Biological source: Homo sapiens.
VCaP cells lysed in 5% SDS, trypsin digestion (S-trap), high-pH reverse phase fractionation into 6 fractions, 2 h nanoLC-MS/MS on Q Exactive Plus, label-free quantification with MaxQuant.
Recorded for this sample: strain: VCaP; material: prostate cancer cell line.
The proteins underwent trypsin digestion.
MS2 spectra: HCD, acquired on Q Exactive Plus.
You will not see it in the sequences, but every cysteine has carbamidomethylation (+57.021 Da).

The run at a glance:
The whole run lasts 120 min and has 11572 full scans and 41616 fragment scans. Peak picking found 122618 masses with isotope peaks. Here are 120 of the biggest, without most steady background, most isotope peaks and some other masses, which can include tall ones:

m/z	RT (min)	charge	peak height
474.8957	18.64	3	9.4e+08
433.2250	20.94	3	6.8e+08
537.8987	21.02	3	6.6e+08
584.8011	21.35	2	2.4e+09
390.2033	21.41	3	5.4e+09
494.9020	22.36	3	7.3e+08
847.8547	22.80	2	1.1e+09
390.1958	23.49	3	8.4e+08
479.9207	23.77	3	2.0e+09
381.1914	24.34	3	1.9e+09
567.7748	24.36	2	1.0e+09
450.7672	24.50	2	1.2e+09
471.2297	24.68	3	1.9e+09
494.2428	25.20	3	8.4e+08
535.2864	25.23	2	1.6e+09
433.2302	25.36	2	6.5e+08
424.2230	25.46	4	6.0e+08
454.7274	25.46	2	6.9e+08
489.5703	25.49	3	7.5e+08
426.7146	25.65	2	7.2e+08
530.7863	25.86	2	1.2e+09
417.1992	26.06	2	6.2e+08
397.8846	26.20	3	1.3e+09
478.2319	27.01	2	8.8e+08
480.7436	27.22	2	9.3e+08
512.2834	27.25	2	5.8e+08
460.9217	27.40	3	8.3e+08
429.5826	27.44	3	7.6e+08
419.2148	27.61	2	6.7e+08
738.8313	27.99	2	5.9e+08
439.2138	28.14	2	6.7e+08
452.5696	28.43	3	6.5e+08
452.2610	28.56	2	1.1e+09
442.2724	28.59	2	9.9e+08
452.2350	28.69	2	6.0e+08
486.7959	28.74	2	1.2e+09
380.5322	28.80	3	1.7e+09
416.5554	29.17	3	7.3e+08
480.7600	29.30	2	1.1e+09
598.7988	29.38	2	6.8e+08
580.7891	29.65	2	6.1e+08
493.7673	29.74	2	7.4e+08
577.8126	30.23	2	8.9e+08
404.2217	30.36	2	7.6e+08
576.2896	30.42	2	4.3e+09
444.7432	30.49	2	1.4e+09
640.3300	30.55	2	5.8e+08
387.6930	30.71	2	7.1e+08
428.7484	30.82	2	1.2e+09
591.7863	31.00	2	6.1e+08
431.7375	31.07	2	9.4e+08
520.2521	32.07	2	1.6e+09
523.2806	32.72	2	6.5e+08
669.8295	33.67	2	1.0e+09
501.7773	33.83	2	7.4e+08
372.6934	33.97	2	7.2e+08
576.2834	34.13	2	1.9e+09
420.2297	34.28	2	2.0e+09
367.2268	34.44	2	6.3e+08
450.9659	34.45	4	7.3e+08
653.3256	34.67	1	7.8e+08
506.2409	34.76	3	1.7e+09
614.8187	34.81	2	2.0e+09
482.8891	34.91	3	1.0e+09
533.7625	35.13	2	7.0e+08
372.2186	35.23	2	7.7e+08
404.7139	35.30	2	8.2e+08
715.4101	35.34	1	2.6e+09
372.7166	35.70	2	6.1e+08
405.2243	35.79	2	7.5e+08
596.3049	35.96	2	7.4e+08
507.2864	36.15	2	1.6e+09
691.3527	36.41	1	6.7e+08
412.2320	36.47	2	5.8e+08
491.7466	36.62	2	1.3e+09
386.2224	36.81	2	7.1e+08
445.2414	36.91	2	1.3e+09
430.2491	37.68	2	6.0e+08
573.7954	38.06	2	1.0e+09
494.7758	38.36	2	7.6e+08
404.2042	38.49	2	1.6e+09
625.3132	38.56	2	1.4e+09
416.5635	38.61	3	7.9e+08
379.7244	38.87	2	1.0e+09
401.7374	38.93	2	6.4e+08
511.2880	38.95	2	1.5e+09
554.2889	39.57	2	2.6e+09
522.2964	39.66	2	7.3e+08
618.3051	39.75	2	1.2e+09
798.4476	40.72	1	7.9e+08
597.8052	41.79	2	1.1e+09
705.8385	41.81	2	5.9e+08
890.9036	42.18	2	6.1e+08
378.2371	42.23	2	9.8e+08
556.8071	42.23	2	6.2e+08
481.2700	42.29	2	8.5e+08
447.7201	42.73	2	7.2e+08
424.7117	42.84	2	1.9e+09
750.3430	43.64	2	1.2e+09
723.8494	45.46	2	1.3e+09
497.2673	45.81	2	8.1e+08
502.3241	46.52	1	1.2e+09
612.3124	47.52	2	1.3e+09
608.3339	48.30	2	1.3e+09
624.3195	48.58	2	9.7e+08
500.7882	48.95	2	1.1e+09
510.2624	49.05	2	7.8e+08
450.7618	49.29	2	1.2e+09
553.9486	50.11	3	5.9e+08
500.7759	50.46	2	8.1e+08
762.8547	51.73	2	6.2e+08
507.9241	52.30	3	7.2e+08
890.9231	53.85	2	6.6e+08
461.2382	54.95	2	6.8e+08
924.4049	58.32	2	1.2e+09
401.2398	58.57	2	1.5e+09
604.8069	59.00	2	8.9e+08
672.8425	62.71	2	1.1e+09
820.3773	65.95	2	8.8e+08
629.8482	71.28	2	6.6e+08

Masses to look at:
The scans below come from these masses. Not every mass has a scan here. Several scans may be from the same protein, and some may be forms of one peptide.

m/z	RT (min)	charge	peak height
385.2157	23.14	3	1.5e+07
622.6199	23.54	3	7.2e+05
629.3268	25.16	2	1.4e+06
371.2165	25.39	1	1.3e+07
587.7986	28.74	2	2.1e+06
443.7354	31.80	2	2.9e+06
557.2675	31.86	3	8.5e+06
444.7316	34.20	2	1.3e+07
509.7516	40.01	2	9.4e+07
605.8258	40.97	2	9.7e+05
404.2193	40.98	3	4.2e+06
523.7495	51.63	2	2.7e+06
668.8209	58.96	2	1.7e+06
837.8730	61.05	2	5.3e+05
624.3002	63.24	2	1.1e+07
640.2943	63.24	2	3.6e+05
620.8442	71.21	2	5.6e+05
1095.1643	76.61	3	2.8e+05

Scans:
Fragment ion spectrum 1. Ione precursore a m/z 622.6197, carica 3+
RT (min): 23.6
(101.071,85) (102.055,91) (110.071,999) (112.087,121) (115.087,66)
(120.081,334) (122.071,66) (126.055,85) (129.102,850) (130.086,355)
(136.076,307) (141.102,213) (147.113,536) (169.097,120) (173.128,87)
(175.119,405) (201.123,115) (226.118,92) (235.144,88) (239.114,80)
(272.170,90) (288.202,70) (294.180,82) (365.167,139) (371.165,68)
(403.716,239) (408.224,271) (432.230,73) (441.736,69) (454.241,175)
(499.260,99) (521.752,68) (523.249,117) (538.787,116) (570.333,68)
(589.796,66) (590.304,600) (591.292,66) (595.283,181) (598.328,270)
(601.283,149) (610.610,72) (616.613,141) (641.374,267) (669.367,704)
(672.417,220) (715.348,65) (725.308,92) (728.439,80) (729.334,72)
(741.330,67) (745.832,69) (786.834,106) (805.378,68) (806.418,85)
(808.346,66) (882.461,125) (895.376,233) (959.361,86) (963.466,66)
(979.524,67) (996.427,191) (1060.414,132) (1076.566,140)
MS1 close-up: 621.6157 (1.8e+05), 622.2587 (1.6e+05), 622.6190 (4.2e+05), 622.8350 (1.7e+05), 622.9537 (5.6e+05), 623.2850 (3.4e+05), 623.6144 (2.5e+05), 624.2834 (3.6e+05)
Labelled peaks:
147.11 y1 +K
294.18 y2 +F
408.22 y4 +GG
523.25 y5 +N[Deamidated]
725.31 y7 +SD
959.36 y9 +SM[Oxidation]
1060.41 y10 +T
499.26 b5
598.33 b6 +V
669.37 b7 +A
806.42 b8 +H
403.72 b8++
454.24 b9++ +T
786.83 b16++
129.10 y1-H2O
130.09 y1-NH3
808.35 y8-CH4SO
895.38 y9-CH4SO
996.43 y10-CH4SO
570.33 a6
641.37 a7
601.28 precursor-CH4SO+++
616.61 precursor-H2O+++
141.10 internal AP-CO
169.10 internal AP
239.11 internal HT
110.07 immonium H
112.09 immonium R-NH3
120.08 immonium F
Sequence: RAPSSVAHTSM[Oxidation]SDN[Deamidated]GGFK (0.99)
Source protein: U5 small nuclear ribonucleoprotein TSSC4 (TSSC4, Q9Y5U2)

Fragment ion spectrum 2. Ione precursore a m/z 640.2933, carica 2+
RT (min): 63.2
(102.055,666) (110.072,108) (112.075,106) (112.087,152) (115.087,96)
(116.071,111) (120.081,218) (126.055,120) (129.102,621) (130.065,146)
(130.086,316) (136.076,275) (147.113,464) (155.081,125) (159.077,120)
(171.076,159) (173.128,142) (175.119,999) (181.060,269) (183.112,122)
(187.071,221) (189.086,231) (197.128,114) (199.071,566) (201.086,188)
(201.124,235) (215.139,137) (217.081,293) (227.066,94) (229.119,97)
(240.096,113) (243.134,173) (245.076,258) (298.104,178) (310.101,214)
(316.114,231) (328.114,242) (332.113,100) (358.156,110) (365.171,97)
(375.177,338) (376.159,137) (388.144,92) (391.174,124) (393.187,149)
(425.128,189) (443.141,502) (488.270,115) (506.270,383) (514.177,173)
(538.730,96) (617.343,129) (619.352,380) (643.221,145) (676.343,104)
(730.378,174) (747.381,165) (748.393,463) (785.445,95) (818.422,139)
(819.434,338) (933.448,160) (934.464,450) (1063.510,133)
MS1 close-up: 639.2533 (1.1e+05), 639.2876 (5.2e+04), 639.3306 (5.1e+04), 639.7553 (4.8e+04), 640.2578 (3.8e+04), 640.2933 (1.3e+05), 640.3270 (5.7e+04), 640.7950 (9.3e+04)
Labelled peaks:
175.12 y1 +R
393.19 y2 +W[Dioxidation]
506.27 y3 +L
619.35 y4 +L
748.39 y5 +E
819.43 y6 +A
934.46 y7 +D
1063.51 y8 +E
217.08 b2 +ES
375.18 y2-H2O
376.16 y2-NH3
730.38 y5-H2O
199.07 b2-H2O
328.11 b3-H2O
443.14 b4-H2O
514.18 b5-H2O
643.22 b6-H2O
102.06 a1
189.09 a2
159.08 internal DA-CO
187.07 internal DA
201.09 internal AE
215.14 internal EL-CO
227.07 internal ED-H2O
243.13 internal EL
245.08 internal ED
298.10 internal EDA-H2O
316.11 internal EDA
112.09 immonium R-NH3
Sequence: ESEDAELLW[Dioxidation]R (0.90)
Source protein: Regulator of microtubule dynamics protein 1 (RMDN1, Q96DB5)

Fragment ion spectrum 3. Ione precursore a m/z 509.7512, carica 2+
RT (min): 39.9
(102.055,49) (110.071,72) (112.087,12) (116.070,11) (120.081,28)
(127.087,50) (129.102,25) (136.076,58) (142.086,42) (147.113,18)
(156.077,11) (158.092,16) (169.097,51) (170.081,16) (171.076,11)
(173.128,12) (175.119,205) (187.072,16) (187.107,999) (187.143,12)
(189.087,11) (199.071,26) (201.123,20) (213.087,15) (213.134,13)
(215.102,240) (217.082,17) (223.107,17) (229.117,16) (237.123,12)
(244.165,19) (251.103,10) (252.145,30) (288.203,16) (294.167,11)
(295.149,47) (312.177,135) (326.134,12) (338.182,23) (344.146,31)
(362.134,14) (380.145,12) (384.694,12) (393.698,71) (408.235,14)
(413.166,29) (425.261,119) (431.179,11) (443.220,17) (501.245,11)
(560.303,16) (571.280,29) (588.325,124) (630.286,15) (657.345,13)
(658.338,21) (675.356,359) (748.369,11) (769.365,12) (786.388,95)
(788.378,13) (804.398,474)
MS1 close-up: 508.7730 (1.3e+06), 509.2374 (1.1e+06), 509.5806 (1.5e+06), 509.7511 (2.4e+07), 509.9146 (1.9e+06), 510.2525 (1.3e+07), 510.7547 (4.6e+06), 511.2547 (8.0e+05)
Labelled peaks:
175.12 y1 +R
312.18 y2 +H
425.26 y3 +I
588.33 y4 +Y
675.36 y5 +S
338.18 y5++
804.40 y6 +E
215.10 b2 +DV
344.15 b3 +E
431.18 b4 +S
158.09 y1-NH3
294.17 y2-H2O
295.15 y2-NH3
408.24 y3-NH3
657.35 y5-H2O
786.39 y6-H2O
393.70 y6-H2O++
326.13 b3-H2O
413.17 b4-H2O
187.11 a2
189.09 internal ES-CO
199.07 internal ES-H2O
201.12 internal VE-CO
217.08 internal ES
223.11 internal SY-CO
229.12 internal VE
251.10 internal SY
362.13 internal ESY-H2O
380.15 internal ESY
501.25 internal SYIH
102.06 immonium E
110.07 immonium H
112.09 immonium R-NH3
136.08 immonium Y
Sequence: DVESYIHR (0.99)
Source protein: Nucleolar RNA helicase 2 (DDX21, Q9NR30) (or a close relative)

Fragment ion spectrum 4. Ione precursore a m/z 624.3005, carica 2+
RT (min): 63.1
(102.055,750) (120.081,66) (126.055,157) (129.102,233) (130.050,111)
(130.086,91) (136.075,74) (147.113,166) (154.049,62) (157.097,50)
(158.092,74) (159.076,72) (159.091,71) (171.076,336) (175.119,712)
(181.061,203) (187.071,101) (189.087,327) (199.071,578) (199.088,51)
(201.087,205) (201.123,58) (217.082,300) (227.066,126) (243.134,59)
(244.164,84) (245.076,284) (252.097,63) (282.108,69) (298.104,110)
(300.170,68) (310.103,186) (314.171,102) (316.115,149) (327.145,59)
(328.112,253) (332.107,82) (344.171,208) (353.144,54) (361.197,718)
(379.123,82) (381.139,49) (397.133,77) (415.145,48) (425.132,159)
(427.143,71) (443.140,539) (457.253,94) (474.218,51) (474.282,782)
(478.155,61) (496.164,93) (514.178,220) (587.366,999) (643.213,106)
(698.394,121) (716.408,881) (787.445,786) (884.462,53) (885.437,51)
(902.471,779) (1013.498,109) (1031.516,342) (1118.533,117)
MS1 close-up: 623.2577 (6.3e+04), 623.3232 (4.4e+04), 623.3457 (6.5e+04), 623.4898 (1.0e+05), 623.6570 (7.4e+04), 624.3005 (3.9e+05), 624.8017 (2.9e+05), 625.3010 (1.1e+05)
Relative to scan 2, the neutral mass is about 31.99 Da lighter. Recurring here: that scan's b2 and y1. Moved by the same mass: that scan's y2 to 361.20, y3 to 474.28, y4 to 587.37, y5 to 716.41, y6 to 787.45.
Labelled peaks:
175.12 y1 +R
361.20 y2 +W
474.28 y3 +L
587.37 y4 +L
716.41 y5 +E
787.45 y6 +A
902.47 y7 +D
1031.52 y8 +E
217.08 b2 +ES
158.09 y1-NH3
344.17 y2-NH3
457.25 y3-NH3
698.39 y5-H2O
884.46 y7-H2O
885.44 y7-NH3
1013.50 y8-H2O
199.07 b2-H2O
328.11 b3-H2O
443.14 b4-H2O
514.18 b5-H2O
102.06 a1
189.09 a2
159.08 internal DA-CO
187.07 internal DA
201.09 internal AE
227.07 internal ED-H2O
243.13 internal EL
245.08 internal ED
298.10 internal EDA-H2O
300.17 internal LW
314.17 internal AEL
316.12 internal EDA
332.11 internal SED
159.09 immonium W
Sequence: ESEDAELLWR (0.99)
Source protein: Regulator of microtubule dynamics protein 1 (RMDN1, Q96DB5)

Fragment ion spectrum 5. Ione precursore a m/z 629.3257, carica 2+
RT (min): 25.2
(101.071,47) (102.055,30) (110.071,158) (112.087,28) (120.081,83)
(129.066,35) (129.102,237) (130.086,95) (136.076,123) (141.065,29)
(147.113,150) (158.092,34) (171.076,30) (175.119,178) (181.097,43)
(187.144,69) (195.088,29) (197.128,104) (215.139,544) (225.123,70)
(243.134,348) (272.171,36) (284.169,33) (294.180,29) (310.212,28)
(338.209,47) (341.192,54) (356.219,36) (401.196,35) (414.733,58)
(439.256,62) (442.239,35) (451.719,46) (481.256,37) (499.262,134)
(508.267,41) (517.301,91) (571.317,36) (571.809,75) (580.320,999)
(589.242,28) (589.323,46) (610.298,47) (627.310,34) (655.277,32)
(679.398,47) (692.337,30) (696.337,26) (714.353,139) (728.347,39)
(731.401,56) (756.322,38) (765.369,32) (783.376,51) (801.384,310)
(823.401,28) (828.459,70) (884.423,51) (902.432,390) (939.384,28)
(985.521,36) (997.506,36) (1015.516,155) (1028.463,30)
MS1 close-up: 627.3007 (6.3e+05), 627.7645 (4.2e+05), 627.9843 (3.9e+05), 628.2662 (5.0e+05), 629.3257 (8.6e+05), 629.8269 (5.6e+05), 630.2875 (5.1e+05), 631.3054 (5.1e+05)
Labelled peaks:
147.11 y1 +K
284.17 y2 +H
341.19 y3 +G
442.24 y4 +T
499.26 y5 +G
714.35 y7 +SQ
801.38 y8 +S
401.20 y8++
902.43 y9 +T
451.72 y9++
1015.52 y10 +L
508.27 y10++
243.13 b2 +EL
356.22 b3 +L
129.10 y1-H2O
130.09 y1-NH3
481.26 y5-H2O
610.30 y6-NH3
696.34 y7-H2O
783.38 y8-H2O
884.42 y9-H2O
997.51 y10-H2O
225.12 b2-H2O
338.21 b3-H2O
439.26 b4-H2O
102.06 a1
215.14 a2
195.09 internal GH
101.07 immonium Q
110.07 immonium H
Sequence: ELLTSSQGTGHK (0.99)
Source protein: Spatacsin (SPG11, Q96JI7)

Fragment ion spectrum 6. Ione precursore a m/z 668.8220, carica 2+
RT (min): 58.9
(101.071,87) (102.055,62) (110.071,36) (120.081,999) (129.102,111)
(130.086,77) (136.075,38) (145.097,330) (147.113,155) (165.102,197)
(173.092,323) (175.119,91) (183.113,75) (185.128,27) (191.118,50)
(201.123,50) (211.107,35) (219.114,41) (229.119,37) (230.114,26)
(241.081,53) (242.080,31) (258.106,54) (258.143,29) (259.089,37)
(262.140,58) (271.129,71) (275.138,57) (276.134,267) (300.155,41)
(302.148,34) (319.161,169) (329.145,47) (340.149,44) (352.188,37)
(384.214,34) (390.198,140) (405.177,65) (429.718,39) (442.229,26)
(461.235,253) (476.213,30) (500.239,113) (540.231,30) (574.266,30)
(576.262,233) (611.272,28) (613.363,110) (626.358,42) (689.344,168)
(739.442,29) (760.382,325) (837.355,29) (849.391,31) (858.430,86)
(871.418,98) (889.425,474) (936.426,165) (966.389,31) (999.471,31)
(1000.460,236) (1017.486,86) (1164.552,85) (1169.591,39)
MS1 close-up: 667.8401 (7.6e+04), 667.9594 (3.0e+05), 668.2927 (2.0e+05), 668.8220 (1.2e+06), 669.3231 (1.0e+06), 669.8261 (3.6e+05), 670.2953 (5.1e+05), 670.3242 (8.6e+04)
Labelled peaks:
147.11 y1 +K
262.14 y2 +D
319.16 y3 +G
390.20 y4 +A
461.24 y5 +A
576.26 y6 +D
689.34 y7 +L
760.38 y8 +A
889.43 y9 +E
1017.49 y10 +Q
1164.55 y11 +F
173.09 b2 +TA
129.10 y1-H2O
130.09 y1-NH3
871.42 y9-H2O
999.47 y10-H2O
500.24 y10-H2O++
574.27 y11-NH3++
302.15 b3-H2O
145.10 a2
185.13 internal AL
191.12 internal AF-CO
201.12 internal LD-CO
219.11 internal AF
229.12 internal LD
230.11 internal QE-CO
258.11 internal QE
276.13 internal FQ
300.16 internal ALD
329.15 internal QEA
405.18 internal FQE
442.23 internal QEAL
476.21 internal AFQE
101.07 immonium Q
102.06 immonium E
120.08 immonium F
Sequence: TAFQEALDAAGDK (0.99)
Source protein: Thioredoxin (TXN, P10599)

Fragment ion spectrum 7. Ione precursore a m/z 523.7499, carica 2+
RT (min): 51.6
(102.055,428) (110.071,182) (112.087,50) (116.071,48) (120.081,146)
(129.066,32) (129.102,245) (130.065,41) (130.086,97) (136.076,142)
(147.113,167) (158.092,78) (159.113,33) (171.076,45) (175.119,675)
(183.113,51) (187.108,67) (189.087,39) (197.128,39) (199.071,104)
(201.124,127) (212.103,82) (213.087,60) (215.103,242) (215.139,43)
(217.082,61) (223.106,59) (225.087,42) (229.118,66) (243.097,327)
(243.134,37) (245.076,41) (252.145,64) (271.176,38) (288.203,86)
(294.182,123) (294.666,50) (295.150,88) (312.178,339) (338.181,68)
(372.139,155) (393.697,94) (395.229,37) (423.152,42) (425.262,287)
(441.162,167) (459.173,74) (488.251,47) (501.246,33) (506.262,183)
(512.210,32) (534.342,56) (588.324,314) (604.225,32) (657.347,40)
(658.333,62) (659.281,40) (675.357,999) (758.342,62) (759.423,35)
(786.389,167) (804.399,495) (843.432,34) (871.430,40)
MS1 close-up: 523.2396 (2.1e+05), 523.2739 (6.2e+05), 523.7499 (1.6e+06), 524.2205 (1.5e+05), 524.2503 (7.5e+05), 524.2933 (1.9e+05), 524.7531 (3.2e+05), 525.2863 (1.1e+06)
Relative to scan 3, the neutral mass is about 28.00 Da heavier. Recurring here: that scan's y1, y2, y3, y4, y5, y5++ and y6. Moved by the same mass: scan 3's b2 to 243.10, b3 to 372.14, b4 to 459.17.
Labelled peaks:
175.12 y1 +R
312.18 y2 +H
425.26 y3 +I
588.32 y4 +Y
294.67 y4++
675.36 y5 +S
338.18 y5++
804.40 y6 +E
243.10 b2 +[Formyl]-DV
372.14 b3 +E
459.17 b4 +S
158.09 y1-NH3
295.15 y2-NH3
657.35 y5-H2O
658.33 y5-NH3
786.39 y6-H2O
393.70 y6-H2O++
225.09 b2-H2O
441.16 b4-H2O
604.23 b5-H2O
215.10 a2
189.09 internal ES-CO
199.07 internal ES-H2O
201.12 internal VE-CO
217.08 internal ES
229.12 internal VE
501.25 internal SYIH
102.06 immonium E
110.07 immonium H
112.09 immonium R-NH3
136.08 immonium Y
Sequence: [Formyl]-DVESYIHR (0.90)
Source protein: Nucleolar RNA helicase 2 (DDX21, Q9NR30) (or a close relative)

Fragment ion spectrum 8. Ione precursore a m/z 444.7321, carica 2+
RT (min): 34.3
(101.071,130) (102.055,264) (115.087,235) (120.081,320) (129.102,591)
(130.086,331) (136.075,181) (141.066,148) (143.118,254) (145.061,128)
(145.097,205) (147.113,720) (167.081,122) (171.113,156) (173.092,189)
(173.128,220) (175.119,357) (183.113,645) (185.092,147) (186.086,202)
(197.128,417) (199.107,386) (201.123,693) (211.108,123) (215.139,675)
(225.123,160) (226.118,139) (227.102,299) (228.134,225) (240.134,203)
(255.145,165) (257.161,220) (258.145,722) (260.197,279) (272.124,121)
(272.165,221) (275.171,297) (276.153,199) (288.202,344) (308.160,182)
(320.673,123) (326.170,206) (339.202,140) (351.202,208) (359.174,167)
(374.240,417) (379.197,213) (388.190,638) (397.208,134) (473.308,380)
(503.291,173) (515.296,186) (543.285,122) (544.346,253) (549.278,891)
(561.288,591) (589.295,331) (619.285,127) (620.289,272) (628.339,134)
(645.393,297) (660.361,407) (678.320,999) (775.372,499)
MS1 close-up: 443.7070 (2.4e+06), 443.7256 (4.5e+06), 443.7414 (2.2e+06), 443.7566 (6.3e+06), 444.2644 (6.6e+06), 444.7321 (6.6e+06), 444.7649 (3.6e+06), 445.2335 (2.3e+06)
Labelled peaks:
175.12 y1 +R
549.28 y4 +YNP
678.32 y5 +E
775.37 y6 +P
388.19 y6++
255.15 y2-NH3
102.06 immonium E
136.08 immonium Y
Sequence: LPEYNPR (0.80)
Source protein: Protein RCC2 (RCC2, Q9P258), if the peptide is right

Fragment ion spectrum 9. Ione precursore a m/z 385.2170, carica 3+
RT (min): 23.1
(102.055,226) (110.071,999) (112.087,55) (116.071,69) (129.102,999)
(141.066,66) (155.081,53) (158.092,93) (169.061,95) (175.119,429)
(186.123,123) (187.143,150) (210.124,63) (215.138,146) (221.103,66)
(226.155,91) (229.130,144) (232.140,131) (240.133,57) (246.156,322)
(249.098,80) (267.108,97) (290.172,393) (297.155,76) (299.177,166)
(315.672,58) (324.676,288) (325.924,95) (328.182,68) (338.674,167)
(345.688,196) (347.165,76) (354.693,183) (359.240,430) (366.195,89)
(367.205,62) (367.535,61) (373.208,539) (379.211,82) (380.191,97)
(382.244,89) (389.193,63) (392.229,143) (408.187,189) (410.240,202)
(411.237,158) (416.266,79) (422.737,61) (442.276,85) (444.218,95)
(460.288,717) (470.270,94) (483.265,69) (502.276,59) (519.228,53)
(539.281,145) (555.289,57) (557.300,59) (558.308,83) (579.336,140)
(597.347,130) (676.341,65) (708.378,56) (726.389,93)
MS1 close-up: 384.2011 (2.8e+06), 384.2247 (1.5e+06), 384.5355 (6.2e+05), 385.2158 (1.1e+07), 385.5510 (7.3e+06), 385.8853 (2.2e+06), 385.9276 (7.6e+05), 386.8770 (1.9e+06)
Labelled peaks:
175.12 y1 +R
246.16 y2 +A
359.24 y3 +L
460.29 y4 +T
597.35 y5 +H
299.18 y5++
726.39 y6 +E
158.09 y1-NH3
229.13 y2-NH3
442.28 y4-H2O
579.34 y5-H2O
290.17 y5-H2O++
708.38 y6-H2O
354.69 y6-H2O++
411.24 y7-H2O++
169.06 b2-H2O
297.16 b3-H2O
410.24 b4-H2O
539.28 b5-H2O
676.34 b6-H2O
338.67 b6-H2O++
102.06 a1
379.21 precursor-H2O+++
186.12 internal GK
187.14 internal TL-CO
215.14 internal TL
249.10 internal EH-H2O
267.11 internal EH
380.19 internal LEH
110.07 immonium H
112.09 immonium R-NH3
Sequence: EGKLEHTLAR (0.99)
Source protein: Calcium-transporting ATPase type 2C member 1 (ATP2C1, P98194)

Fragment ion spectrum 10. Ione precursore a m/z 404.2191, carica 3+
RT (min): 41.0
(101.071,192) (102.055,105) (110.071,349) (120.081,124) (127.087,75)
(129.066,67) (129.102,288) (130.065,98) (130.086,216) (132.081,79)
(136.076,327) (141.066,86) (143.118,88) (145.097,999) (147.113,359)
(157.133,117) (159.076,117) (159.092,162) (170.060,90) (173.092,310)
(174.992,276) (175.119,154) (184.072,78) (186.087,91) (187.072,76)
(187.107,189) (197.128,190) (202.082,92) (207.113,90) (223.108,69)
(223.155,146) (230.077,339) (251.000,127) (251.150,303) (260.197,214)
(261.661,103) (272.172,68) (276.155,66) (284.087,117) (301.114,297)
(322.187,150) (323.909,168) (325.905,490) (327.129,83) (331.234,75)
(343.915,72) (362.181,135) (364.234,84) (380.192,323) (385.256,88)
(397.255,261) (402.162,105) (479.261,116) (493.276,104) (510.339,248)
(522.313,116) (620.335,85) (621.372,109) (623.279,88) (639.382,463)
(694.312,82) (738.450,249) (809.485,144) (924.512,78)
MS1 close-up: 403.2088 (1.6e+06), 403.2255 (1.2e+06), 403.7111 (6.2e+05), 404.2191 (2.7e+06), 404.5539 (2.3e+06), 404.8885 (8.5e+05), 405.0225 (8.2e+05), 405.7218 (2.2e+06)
Labelled peaks:
147.11 y1 +K
260.20 y2 +I
397.26 y3 +H
510.34 y4 +L
639.38 y5 +E
738.45 y6 +V
809.49 y7 +A
924.51 y8 +D
173.09 b2 +TA
402.16 b4 +ND
129.10 y1-H2O
130.09 y1-NH3
621.37 y5-H2O
145.10 a2
301.11 internal AND
362.18 internal ELH-H2O
364.23 internal LHI
380.19 internal ELH
479.26 internal VELH
493.28 internal ELHI
102.06 immonium E
110.07 immonium H
Sequence: TANDAVELHIK (0.99)
Source protein: Prostaglandin F2 receptor negative regulator (PTGFRN, Q9P2B2)

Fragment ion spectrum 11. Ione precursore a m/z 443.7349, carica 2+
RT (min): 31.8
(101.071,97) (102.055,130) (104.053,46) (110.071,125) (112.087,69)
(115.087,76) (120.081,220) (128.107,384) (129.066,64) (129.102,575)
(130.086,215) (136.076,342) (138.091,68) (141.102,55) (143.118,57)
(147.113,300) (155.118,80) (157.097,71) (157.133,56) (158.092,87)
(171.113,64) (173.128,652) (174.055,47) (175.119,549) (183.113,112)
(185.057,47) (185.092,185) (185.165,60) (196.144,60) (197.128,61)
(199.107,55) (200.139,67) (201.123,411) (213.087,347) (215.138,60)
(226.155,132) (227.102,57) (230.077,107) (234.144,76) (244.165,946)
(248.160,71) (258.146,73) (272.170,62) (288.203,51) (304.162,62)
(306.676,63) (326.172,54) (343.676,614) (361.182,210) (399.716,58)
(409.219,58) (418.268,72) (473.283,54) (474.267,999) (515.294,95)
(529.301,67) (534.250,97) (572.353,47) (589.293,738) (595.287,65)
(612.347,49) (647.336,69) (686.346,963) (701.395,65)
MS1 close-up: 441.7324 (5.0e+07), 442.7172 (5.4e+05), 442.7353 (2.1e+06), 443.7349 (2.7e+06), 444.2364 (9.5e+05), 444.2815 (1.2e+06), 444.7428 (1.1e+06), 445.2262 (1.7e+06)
Labelled peaks:
175.12 y1 +R
304.16 y2 +E
361.18 y3 +G
474.27 y4 +L
589.29 y5 +D
686.35 y6 +P
343.68 y6++
201.12 b2 +VT
158.09 y1-NH3
183.11 b2-H2O
173.13 a2
143.12 internal LG-CO
171.11 internal LG
185.09 internal PD-CO
199.11 internal TP
213.09 internal PD
326.17 internal PDL
102.06 immonium E
112.09 immonium R-NH3
Sequence: VTPDLGER (0.99)
Source protein: BTB/POZ domain-containing protein KCTD15 (KCTD15, Q96SI1)

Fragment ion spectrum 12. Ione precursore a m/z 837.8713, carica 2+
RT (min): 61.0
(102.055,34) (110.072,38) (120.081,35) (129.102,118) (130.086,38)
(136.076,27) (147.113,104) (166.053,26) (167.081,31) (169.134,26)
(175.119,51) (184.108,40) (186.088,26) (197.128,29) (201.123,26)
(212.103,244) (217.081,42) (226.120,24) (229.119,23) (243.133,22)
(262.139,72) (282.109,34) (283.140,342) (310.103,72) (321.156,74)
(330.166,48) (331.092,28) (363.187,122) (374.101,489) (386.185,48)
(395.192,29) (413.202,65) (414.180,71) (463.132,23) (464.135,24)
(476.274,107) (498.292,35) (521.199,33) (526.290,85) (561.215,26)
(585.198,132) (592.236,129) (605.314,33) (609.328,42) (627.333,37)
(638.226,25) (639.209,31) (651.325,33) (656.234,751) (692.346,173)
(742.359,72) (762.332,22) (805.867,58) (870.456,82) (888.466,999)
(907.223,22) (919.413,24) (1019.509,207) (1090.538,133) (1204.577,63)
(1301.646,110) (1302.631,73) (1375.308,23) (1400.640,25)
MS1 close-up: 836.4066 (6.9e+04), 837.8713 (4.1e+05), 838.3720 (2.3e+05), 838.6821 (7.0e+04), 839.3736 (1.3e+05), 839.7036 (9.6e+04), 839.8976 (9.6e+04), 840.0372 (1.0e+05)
Labelled peaks:
147.11 y1 +K
262.14 y2 +D
363.19 y3 +T
476.27 y4 +L
605.31 y5 +E
692.35 y6 +S
888.47 y8 +PV
1019.51 y9 +M
1090.54 y10 +A
1204.58 y11 +N
1301.65 y12 +P
651.33 y12++
374.10 b3 +[Gln->pyro-Glu]-QDM[Oxidation]
585.20 b5 +PN
656.23 b6 +A
129.10 y1-H2O
130.09 y1-NH3
870.46 y8-H2O
310.10 b3-CH4SO
521.20 b5-CH4SO
592.24 b6-CH4SO
638.23 b6-H2O
639.21 b6-NH3
805.87 precursor-CH4SO++
169.13 internal PV-CO
184.11 internal PN-CO
186.09 internal NA
197.13 internal PV
212.10 internal PN
217.08 internal SE
243.13 internal EL
283.14 internal PNA
330.17 internal SEL
413.20 internal PVSE
414.18 internal PNAM
526.29 internal PVSEL
627.33 internal PVSELT
102.06 immonium E
Sequence: [Gln->pyro-Glu]-QDM[Oxidation]PNAMPVSELTDK (0.99)
Source protein: ADP-ribosylation factor 5 (ARF5, P84085)

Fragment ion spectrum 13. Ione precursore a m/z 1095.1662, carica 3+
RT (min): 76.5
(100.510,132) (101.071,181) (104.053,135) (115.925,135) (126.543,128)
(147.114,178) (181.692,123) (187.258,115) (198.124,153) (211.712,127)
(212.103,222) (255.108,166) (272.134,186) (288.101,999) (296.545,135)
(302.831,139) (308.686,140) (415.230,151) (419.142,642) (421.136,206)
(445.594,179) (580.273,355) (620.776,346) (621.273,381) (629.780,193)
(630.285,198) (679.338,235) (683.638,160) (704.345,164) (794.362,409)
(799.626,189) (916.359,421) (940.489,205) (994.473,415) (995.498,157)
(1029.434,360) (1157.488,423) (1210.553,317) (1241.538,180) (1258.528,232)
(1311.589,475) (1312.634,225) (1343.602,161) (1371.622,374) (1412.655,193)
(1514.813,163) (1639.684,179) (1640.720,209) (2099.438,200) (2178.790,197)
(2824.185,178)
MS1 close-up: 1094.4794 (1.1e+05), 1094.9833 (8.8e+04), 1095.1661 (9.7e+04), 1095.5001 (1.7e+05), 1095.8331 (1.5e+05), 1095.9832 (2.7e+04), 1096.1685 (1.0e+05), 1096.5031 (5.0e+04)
Labelled peaks:
147.11 y1 +K
580.27 y5
679.34 y6 +V
794.36 y7 +D
994.47 y9 +SL
1210.55 y11 +SE
1311.59 y12 +T
272.13 b2 +DR
916.36 b8
1029.43 b9 +L
1157.49 b10 +Q
1258.53 b11 +T
629.78 b11++
1371.62 b12 +I
415.23 y4-H2O
255.11 b2-NH3
1241.54 b11-NH3
620.78 b11-H2O++
621.27 b11-NH3++
1343.60 b25-H2O++
101.07 immonium Q
104.05 immonium M
630.29 b11++ iso1
Sequence: DRPSESDELQTIQEDSAATSESLDVM[Oxidation]ASQK (0.90)
Source protein: Myelin basic protein (MBP, P02686)

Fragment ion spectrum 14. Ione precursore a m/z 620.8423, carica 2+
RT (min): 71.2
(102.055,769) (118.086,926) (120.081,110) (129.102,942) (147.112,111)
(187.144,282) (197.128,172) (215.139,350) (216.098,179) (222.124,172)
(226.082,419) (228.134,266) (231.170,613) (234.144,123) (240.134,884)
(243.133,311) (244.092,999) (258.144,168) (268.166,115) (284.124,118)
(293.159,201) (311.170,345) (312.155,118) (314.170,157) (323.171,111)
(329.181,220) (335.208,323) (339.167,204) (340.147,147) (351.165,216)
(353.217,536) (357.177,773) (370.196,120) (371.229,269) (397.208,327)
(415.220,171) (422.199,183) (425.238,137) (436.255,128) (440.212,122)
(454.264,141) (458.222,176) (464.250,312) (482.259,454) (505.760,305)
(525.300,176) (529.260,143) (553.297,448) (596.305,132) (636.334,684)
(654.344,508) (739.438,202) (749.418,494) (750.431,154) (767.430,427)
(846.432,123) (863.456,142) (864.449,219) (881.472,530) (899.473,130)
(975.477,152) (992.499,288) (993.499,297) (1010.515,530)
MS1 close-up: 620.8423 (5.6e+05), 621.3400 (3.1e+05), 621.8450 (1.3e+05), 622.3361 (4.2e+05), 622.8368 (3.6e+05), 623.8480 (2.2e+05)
Labelled peaks:
118.09 y1 +V
231.17 y2 +L
258.14 b2 +EK
371.23 b3 +L
482.26 b4 +E[Dehydrated]
553.30 b5 +A
654.34 b6 +T
767.43 b7 +I
881.47 b8 +N
1010.52 b9 +E
505.76 b9++
240.13 b2-H2O
353.22 b3-H2O
464.25 b4-H2O
636.33 b6-H2O
749.42 b7-H2O
863.46 b8-H2O
864.45 b8-NH3
992.50 b9-H2O
102.06 a1
454.26 a4
525.30 a5
739.44 a7
187.14 internal TI-CO
197.13 internal TI-H2O
215.14 internal TI
216.10 internal NE-CO
226.08 internal NE-H2O
228.13 internal IN
243.13 internal EL
244.09 internal NE
284.12 internal E[Dehydrated]AT
311.17 internal TIN-H2O
329.18 internal TIN
339.17 internal INE-H2O
357.18 internal INE
397.21 internal LE[Dehydrated]AT
458.22 internal TINE
993.50 b9-H2O iso1
Sequence: EKLE[Dehydrated]ATINELV (0.60); else E[Dehydrated]KLEATINELV (0.25)
These differ only in where the modification sits.
Source protein: Thioredoxin (TXN, P10599)

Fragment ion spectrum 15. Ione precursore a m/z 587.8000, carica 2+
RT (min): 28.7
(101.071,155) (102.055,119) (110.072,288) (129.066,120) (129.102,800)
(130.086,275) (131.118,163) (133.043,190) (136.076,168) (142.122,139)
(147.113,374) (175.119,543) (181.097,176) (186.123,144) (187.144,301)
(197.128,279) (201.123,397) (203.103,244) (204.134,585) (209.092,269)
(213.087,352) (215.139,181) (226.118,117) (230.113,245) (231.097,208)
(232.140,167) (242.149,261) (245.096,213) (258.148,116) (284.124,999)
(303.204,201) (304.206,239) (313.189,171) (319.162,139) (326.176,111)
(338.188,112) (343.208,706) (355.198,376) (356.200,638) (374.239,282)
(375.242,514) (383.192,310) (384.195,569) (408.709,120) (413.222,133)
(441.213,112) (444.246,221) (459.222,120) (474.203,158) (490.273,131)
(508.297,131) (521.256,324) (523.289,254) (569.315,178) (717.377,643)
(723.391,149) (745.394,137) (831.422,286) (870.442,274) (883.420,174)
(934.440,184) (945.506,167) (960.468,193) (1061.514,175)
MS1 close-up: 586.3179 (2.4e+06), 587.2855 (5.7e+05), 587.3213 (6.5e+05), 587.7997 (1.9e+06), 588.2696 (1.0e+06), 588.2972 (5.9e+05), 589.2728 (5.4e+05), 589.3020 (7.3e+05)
Labelled peaks:
147.11 y1 +K
521.26 y5
717.38 y7 +PV
831.42 y8 +N
960.47 y9 +E
1061.51 y10 +T
215.14 b2 +IT
129.10 y1-H2O
130.09 y1-NH3
258.15 y2-H2O
197.13 b2-H2O
187.14 a2
102.06 immonium E
Sequence: ITENPVSTGEK (0.99)
Source protein: ICOS ligand (ICOSLG, O75144)

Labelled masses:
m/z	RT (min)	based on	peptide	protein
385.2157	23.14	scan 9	EGKLEHTLAR	ATP2C1
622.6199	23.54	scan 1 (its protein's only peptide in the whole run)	RAPSSVAHTSM[Oxidation]SDN[Deamidated]GGFK	TSSC4 (rests on one peptide)
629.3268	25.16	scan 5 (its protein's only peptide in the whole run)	ELLTSSQGTGHK	SPG11 (rests on one peptide)
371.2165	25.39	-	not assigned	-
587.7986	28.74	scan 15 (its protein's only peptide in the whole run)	ITENPVSTGEK	ICOSLG (rests on one peptide)
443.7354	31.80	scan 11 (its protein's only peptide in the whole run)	VTPDLGER	KCTD15 (rests on one peptide)
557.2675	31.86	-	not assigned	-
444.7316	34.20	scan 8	LPEYNPR (uncertain)	RCC2, if the peptide is right
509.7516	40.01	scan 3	DVESYIHR	DDX21 (or a close relative)
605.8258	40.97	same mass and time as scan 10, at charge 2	TANDAVELHIK	PTGFRN
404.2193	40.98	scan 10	TANDAVELHIK	PTGFRN
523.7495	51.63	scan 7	[Formyl]-DVESYIHR	DDX21 (or a close relative)
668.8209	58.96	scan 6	TAFQEALDAAGDK	TXN
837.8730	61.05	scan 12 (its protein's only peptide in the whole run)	[Gln->pyro-Glu]-QDM[Oxidation]PNAMPVSELTDK	ARF5 (rests on one peptide)
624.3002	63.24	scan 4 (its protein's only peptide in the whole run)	ESEDAELLWR	RMDN1 (rests on one peptide)
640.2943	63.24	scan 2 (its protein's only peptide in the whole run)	ESEDAELLW[Dioxidation]R	RMDN1 (rests on one peptide)
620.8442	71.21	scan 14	EKLE[Dehydrated]ATINELV (site uncertain)	TXN
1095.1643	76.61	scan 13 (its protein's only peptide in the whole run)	DRPSESDELQTIQEDSAATSESLDVM[Oxidation]ASQK	MBP (rests on one peptide)

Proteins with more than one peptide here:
- Scans 6 and 14: 2 peptides of Thioredoxin (TXN, P10599). These scans cover residues 9-21 and 95-105 of its 105 residues.